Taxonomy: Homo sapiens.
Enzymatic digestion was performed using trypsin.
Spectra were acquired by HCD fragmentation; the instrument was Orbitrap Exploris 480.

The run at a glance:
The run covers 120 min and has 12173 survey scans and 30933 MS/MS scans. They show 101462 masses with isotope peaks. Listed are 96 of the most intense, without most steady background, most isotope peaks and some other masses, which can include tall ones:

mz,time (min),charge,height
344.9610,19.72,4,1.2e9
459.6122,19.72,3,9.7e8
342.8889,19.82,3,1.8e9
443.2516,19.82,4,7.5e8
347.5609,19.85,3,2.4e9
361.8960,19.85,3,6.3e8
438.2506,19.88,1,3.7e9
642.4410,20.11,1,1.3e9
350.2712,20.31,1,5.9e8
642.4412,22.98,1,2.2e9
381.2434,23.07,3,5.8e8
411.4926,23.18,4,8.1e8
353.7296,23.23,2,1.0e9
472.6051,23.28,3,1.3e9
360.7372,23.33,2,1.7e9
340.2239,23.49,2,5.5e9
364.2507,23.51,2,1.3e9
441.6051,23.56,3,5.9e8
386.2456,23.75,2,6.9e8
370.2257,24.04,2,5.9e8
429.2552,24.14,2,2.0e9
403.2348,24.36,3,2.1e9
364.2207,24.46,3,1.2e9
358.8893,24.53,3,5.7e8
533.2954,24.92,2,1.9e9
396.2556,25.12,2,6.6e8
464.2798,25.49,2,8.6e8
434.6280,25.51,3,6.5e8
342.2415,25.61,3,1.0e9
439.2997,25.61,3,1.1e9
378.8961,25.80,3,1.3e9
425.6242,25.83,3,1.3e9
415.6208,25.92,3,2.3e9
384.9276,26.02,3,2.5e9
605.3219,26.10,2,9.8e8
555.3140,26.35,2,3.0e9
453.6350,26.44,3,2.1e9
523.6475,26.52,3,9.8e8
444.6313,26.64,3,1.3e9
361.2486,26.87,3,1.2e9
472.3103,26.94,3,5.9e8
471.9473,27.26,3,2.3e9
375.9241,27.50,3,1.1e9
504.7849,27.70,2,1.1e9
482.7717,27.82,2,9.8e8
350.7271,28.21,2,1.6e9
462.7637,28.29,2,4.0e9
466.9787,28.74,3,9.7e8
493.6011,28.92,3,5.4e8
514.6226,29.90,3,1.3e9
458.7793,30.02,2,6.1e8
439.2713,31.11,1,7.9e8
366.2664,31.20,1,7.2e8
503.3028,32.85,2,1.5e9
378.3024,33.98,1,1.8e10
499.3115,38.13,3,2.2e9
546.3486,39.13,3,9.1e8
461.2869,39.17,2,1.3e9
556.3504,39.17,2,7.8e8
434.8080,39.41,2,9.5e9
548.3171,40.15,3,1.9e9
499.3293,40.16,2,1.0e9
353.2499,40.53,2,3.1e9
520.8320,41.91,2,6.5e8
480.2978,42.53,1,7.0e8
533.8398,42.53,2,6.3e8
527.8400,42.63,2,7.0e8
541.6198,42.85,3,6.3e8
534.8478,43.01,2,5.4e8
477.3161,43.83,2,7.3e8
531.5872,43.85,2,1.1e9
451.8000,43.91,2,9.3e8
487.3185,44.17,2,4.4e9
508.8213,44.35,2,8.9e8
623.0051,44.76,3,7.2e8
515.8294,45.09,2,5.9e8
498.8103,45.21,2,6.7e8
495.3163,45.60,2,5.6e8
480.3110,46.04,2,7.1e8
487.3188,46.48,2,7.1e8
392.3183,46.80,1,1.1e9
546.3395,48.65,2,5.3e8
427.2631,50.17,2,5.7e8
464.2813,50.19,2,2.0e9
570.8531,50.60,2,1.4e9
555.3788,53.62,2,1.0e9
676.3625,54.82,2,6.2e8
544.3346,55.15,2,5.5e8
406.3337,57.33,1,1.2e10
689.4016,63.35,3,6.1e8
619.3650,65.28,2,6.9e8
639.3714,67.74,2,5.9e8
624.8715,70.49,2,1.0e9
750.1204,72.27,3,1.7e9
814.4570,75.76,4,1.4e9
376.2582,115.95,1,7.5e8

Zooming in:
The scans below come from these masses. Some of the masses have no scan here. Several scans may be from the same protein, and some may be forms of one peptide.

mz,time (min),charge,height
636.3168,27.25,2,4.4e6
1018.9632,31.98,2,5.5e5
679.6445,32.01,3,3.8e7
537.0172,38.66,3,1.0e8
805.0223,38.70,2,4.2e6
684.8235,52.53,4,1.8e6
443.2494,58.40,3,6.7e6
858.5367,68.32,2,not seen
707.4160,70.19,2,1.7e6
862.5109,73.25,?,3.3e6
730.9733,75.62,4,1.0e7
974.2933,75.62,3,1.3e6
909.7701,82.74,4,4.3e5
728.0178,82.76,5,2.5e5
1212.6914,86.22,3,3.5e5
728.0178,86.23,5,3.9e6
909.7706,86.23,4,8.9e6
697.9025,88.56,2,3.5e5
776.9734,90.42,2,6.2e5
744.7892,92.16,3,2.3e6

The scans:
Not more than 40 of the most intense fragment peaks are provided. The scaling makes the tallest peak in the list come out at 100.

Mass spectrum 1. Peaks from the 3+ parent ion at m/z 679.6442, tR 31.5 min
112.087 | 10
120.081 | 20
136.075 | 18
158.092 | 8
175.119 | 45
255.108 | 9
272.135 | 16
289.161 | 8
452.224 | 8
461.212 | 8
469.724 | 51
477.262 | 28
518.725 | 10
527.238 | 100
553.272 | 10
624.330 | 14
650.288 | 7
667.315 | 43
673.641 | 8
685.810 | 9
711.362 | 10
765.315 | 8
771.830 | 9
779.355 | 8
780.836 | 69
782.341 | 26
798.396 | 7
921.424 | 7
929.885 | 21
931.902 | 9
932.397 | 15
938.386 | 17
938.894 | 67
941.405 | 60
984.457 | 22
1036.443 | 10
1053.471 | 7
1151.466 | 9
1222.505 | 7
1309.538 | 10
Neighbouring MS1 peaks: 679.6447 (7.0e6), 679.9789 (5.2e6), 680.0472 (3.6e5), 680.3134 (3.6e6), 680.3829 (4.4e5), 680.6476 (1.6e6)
Marked peaks:
  175.119 y1
  289.161 y2
  452.224 y3
  553.272 y4
  667.315 y5
  782.341 y6
  469.724 y7²⁺
  1053.471 y8
  527.238 y8²⁺
  780.836 y13²⁺
  477.262 b2
  624.330 b3
  711.362 b4
  798.396 b5
  984.457 b7
  685.810 b10²⁺
  931.902 b14²⁺
  158.092 y1-NH3
  272.135 y2-NH3
  650.288 y5-NH3
  765.315 y6-NH3
  461.212 y7-NH3²⁺
  1036.443 y8-NH3
  518.725 y8-NH3²⁺
  1151.466 y9-NH3
  1222.505 y10-NH3
  1309.538 y11-NH3
  771.830 y13-H2O²⁺
  673.641 precursor-H2O³⁺
  112.087 R-NH3 immonium
  120.081 F immonium
  136.075 Y immonium
  932.397 b14²⁺+i
Top candidate: (+304.21)-GDFSSAN(+0.98)N(+0.98)RDNTYNR
Conf.: firm

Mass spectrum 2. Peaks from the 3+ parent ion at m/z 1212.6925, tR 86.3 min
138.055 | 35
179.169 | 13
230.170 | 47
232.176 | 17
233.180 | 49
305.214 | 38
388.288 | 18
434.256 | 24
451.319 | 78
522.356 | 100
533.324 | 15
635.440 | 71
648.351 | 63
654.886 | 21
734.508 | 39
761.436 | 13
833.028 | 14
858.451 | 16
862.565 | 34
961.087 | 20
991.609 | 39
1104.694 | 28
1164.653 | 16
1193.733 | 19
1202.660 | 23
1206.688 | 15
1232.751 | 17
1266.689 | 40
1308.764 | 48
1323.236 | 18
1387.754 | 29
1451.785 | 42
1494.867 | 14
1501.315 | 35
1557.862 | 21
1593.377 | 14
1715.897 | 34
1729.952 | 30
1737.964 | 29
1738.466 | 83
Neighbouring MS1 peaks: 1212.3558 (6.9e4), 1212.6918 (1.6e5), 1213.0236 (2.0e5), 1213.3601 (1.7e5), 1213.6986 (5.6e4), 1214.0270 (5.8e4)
Marked peaks:
  451.319 y1
  522.356 y2
  635.440 y3
  734.508 y4
  862.565 y5
  991.609 y6
  1104.694 y7
  1232.751 y8
  833.028 y9²⁺
  961.087 y11²⁺
  1164.653 y14²⁺
  1494.867 y17²⁺
  434.256 b1
  533.324 b2
  648.351 b3
  761.436 b4
  1193.733 b5
  1308.764 b6
  654.886 b6²⁺
  1715.897 b9
  858.451 b9²⁺
  1202.660 b12²⁺
  1266.689 b13²⁺
  1323.236 b14²⁺
  1387.754 b15²⁺
  1451.785 b16²⁺
  1501.315 b17²⁺
  1557.862 b18²⁺
  1593.377 b19²⁺
  1206.688 precursor-H2O³⁺
  305.214 whole tag
Top candidate: (+304.21)-EVDLK(+304.21)DYEDQQK(+304.21)QLEQVIAK(+304.21)
Conf.: firm

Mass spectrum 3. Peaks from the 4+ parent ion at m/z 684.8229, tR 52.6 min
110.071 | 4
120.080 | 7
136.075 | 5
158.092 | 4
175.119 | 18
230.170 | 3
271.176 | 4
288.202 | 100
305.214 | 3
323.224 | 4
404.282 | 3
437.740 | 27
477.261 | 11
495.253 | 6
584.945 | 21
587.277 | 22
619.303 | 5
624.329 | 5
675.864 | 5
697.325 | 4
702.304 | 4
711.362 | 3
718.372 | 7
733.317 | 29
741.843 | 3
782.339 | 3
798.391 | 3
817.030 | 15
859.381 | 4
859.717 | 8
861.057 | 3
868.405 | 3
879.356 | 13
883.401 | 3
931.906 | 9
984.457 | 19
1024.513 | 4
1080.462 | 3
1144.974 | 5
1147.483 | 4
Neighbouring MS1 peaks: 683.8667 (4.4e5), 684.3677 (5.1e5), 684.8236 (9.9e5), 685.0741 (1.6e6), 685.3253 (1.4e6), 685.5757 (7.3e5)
Relative to scan 1, the neutral mass is about 699.35 Da heavier. Shared peaks include scan 1's b2, b3, b4, b5, b7, b14²⁺ and y1.
Marked peaks:
  175.119 y1
  288.202 y2
  619.303 y5
  718.372 y6
  437.740 y7²⁺
  495.253 y8²⁺
  741.843 y12²⁺
  584.945 y14³⁺
  477.261 b2
  624.329 b3
  711.362 b4
  798.391 b5
  984.457 b7
  931.906 b14²⁺
  817.030 b19³⁺
  158.092 y1-NH3
  271.176 y2-NH3
  868.405 y14-NH3²⁺
  120.080 F immonium
  136.075 Y immonium
  305.214 whole tag
Top candidate: (+304.21)-GDFSSAN(+0.98)NRDNTYN(+0.98)RVSEDLR
Conf.: good

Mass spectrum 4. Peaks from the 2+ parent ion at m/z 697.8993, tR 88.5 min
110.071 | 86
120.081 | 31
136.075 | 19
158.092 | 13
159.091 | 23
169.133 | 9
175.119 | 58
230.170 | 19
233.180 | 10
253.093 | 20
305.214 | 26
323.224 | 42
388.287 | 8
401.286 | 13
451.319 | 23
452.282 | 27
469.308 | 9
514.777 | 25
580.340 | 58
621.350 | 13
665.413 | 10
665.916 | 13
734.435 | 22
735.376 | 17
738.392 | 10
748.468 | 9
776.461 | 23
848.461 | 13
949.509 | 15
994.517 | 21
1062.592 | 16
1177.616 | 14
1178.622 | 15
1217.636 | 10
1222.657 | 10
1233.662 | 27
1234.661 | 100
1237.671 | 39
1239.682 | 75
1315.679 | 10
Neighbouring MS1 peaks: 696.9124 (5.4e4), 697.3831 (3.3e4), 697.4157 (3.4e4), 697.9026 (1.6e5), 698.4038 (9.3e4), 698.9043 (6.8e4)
Marked peaks:
  175.119 y1
  401.286 y3
  621.350 b3
  734.435 b4
  994.517 b6
  158.092 y1-NH3
  305.214 whole tag
Top candidate: (+304.21)-TTNIMEILR
Conf.: firm

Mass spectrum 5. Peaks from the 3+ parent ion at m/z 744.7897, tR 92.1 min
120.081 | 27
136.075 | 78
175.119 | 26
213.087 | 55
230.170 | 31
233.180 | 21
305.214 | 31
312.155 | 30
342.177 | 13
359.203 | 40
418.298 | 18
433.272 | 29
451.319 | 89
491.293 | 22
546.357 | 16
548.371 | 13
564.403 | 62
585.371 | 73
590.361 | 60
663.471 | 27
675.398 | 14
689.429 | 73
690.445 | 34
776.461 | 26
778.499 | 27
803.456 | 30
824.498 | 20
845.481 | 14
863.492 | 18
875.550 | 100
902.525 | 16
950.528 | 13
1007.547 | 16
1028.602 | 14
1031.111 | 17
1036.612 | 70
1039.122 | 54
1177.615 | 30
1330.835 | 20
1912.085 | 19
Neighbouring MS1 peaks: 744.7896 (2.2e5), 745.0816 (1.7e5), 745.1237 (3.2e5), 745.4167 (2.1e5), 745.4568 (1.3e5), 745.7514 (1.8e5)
Marked peaks: nothing assigned
Top candidate: unidentified

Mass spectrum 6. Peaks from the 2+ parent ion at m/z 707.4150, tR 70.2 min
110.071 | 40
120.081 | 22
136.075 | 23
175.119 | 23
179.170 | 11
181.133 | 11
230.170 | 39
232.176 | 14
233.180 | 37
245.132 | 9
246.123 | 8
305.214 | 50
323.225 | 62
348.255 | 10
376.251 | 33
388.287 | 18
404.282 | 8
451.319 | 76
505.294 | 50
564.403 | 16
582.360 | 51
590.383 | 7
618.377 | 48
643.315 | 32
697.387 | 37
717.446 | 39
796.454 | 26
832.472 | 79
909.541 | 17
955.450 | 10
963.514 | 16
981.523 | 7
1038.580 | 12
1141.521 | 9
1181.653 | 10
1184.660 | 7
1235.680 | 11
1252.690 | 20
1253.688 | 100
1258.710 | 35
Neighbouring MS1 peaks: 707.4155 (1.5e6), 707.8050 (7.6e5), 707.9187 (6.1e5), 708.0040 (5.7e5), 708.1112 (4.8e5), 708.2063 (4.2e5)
Marked peaks:
  451.319 y1
  582.360 y2
  697.387 y3
  796.454 y4
  909.541 y5
  1038.580 y6
  376.251 b1
  505.294 b2
  618.377 b3
  717.446 b4
  832.472 b5
  963.514 b6
  348.255 a1
  590.383 a3
  305.214 whole tag
Top candidate: (+304.21)-AQ(+0.98)LVDMK(+304.21)
Conf.: firm

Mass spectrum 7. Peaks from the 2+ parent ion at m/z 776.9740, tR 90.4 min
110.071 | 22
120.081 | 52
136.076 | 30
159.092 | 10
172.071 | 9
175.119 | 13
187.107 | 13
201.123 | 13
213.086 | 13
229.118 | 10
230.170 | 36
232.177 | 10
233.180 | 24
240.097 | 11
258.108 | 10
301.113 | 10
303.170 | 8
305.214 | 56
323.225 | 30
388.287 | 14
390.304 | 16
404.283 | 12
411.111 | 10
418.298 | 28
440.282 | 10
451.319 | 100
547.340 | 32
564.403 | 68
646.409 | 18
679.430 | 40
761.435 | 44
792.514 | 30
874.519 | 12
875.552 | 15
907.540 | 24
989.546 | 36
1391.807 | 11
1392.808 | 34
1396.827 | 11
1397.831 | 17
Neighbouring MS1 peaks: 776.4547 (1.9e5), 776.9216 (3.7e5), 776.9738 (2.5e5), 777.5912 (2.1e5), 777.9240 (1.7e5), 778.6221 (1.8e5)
Marked peaks:
  451.319 y1
  564.403 y2
  679.430 y3
  792.514 y4
  907.540 y5
  418.298 b1
  547.340 b2
  646.409 b3
  761.435 b4
  874.519 b5
  989.546 b6
  390.304 a1
  201.123 internal-EV-CO
  229.118 internal-EV
  305.214 whole tag
Top candidate: (+304.21)-LEVDIDIK(+304.21)
Conf.: firm

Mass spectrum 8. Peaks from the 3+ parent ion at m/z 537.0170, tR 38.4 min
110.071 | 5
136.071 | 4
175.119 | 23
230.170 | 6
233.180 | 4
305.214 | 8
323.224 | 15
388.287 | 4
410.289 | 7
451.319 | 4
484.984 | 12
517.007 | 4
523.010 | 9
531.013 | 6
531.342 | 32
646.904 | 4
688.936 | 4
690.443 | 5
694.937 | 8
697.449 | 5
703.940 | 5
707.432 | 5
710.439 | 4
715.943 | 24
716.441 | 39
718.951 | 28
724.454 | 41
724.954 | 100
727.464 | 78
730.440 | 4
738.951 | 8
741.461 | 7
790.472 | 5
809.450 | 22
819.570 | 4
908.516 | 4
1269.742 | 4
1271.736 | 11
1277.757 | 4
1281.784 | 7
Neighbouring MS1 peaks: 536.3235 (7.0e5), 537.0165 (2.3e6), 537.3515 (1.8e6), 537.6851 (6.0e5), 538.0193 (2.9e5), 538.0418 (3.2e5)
Marked peaks:
  175.119 y1
  819.570 y4
  410.289 y4²⁺
  790.472 b4
  531.013 precursor-H2O³⁺
  531.342 precursor-NH3³⁺
  305.214 whole tag
Top candidate: (+304.21)-SRIEVLK(+304.21)R
Conf.: good

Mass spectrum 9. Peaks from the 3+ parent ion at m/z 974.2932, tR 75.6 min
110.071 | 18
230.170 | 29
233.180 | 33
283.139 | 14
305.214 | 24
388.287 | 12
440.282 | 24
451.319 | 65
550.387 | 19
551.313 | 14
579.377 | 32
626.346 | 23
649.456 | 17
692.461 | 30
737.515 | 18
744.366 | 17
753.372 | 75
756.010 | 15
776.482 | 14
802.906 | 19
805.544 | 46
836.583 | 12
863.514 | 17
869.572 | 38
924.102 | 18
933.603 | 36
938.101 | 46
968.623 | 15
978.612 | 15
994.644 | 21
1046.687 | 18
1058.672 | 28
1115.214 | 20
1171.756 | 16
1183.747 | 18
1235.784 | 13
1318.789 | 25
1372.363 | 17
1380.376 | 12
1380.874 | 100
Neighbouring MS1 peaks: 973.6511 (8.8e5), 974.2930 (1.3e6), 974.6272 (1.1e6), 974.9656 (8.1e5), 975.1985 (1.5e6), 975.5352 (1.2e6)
Marked peaks:
  451.319 y1
  579.377 y2
  692.461 y3
  805.544 y4
  933.603 y5
  1046.687 y6
  1183.747 y7
  737.515 b1
  836.583 b2
  756.010 b5²⁺
  869.572 b7²⁺
  938.101 b8²⁺
  994.644 b9²⁺
  1058.672 b10²⁺
  1115.214 b11²⁺
  1171.756 b12²⁺
  1235.784 b13²⁺
  968.623 precursor-NH3³⁺
  110.071 H immonium
  305.214 whole tag
Top candidate: (+304.21)-K(+304.21)VIEK(+304.21)VQHIQLLQK(+304.21)
Conf.: firm

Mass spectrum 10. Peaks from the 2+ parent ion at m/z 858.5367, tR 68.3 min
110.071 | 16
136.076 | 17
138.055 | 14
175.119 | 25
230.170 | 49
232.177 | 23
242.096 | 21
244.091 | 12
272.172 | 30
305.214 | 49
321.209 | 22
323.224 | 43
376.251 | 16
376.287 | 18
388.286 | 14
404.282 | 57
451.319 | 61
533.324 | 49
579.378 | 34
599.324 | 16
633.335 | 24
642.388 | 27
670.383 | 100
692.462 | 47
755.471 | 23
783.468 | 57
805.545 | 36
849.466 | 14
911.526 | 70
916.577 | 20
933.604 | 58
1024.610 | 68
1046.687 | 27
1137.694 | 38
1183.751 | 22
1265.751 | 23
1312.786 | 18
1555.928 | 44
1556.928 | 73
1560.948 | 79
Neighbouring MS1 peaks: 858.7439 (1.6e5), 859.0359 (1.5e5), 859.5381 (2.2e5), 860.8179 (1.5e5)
Compared with scan 9, the neutral mass is about 1204.80 Da lighter. Shared peaks include scan 9's y1, y2, y3, y4, y5, y6 and y7.
Marked peaks:
  451.319 y1
  579.378 y2
  692.462 y3
  805.545 y4
  933.604 y5
  1046.687 y6
  1183.751 y7
  1312.786 y8
  404.282 b1
  533.324 b2
  670.383 b3
  783.468 b4
  911.526 b5
  1024.610 b6
  1137.694 b7
  1265.751 b8
  916.577 y5-NH3
  376.287 a1
  642.388 a3
  755.471 a4
  110.071 H immonium
  305.214 whole tag
Top candidate: (+304.21)-VQ(+0.98)HIQLLQK(+304.21)
Conf.: firm

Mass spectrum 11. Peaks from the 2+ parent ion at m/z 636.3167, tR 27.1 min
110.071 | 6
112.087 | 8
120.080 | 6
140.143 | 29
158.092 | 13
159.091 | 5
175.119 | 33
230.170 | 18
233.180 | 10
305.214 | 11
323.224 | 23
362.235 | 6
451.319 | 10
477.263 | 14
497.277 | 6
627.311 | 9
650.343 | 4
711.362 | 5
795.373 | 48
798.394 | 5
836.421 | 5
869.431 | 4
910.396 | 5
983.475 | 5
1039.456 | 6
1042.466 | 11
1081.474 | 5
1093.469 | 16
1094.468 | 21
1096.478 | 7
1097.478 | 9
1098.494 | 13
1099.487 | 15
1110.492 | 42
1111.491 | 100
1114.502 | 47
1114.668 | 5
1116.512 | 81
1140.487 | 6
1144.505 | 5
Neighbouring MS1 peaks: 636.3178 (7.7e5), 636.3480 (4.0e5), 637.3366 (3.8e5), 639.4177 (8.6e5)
Compared with scan 1, this peptide measures about 765.29 Da lighter. Shared peaks include that scan's b2, b4, b5 and y1.
Marked peaks:
  175.119 y1
  795.373 y7
  910.396 y8
  362.235 b1
  477.263 b2
  711.362 b4
  798.394 b5
  869.431 b6
  983.475 b7
  158.092 y1-NH3
  627.311 precursor-H2O²⁺
  112.087 R-NH3 immonium
  120.080 F immonium
  305.214 whole tag
Top candidate: (+304.21)-GDFSSANNR
Conf.: firm

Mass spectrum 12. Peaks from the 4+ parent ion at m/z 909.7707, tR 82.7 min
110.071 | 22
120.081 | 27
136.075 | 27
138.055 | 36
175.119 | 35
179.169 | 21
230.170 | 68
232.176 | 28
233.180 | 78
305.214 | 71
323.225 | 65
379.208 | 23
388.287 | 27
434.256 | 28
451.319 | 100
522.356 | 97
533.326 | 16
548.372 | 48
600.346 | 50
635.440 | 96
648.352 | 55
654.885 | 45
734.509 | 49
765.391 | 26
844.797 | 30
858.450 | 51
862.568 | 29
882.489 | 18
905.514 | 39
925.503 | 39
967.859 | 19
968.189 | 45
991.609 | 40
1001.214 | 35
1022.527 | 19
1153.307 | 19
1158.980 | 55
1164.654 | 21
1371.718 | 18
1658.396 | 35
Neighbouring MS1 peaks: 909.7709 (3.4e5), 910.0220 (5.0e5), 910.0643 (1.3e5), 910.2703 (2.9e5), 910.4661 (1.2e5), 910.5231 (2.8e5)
Same neutral mass as scan 2, at another charge, but 4 min earlier. The peaks in common include that scan's b9²⁺, y1, y2, y3, y4, y5, y6 and y14²⁺.
Marked peaks:
  451.319 y1
  522.356 y2
  635.440 y3
  734.509 y4
  862.568 y5
  991.609 y6
  1164.654 y14²⁺
  434.256 b1
  533.326 b2
  648.352 b3
  654.885 b6²⁺
  858.450 b9²⁺
  844.797 b13³⁺
  882.489 b14³⁺
  925.503 b15³⁺
  968.189 b16³⁺
  1001.214 b17³⁺
  905.514 precursor-NH3⁴⁺
  136.075 Y immonium
  305.214 whole tag
Top candidate: (+304.21)-EVDLK(+304.21)DYEDQQK(+304.21)QLEQVIAK(+304.21)
Conf.: firm

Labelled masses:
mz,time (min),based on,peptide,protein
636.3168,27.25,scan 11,(+304.21)-GDFSSANNR,FGA
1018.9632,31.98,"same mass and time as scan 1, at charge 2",(+304.21)-GDFSSAN(+0.98)N(+0.98)RDNTYNR,FGA
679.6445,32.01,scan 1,(+304.21)-GDFSSAN(+0.98)N(+0.98)RDNTYNR,FGA
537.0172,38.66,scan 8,(+304.21)-SRIEVLK(+304.21)R,FGA
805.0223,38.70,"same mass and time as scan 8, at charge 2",(+304.21)-SRIEVLK(+304.21)R,FGA
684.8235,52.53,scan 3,(+304.21)-GDFSSAN(+0.98)NRDNTYN(+0.98)RVSEDLR,FGA
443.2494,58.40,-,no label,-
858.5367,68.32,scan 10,(+304.21)-VQ(+0.98)HIQLLQK(+304.21),FGA
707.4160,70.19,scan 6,(+304.21)-AQ(+0.98)LVDMK(+304.21),FGA
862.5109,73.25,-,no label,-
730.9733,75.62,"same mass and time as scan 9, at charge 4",(+304.21)-K(+304.21)VIEK(+304.21)VQHIQLLQK(+304.21),FGA
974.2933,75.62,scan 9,(+304.21)-K(+304.21)VIEK(+304.21)VQHIQLLQK(+304.21),FGA
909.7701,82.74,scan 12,(+304.21)-EVDLK(+304.21)DYEDQQK(+304.21)QLEQVIAK(+304.21),FGA
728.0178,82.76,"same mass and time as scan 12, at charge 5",(+304.21)-EVDLK(+304.21)DYEDQQK(+304.21)QLEQVIAK(+304.21),FGA
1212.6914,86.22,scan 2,(+304.21)-EVDLK(+304.21)DYEDQQK(+304.21)QLEQVIAK(+304.21),FGA
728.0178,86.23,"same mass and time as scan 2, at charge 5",(+304.21)-EVDLK(+304.21)DYEDQQK(+304.21)QLEQVIAK(+304.21),FGA
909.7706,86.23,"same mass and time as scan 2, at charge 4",(+304.21)-EVDLK(+304.21)DYEDQQK(+304.21)QLEQVIAK(+304.21),FGA
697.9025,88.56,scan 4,(+304.21)-TTNIMEILR,FGA
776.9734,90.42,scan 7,(+304.21)-LEVDIDIK(+304.21),FGA
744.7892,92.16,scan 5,no label,-

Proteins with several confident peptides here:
- Scans 1, 2, 3, 4, 6, 7, 8, 9, 10, 11 and 12: 10 peptides of Fibrinogen alpha chain (FGA, P02671). These scans cover residues 106-157, 161-167, 169-176 and 191-210 of its 866 residues.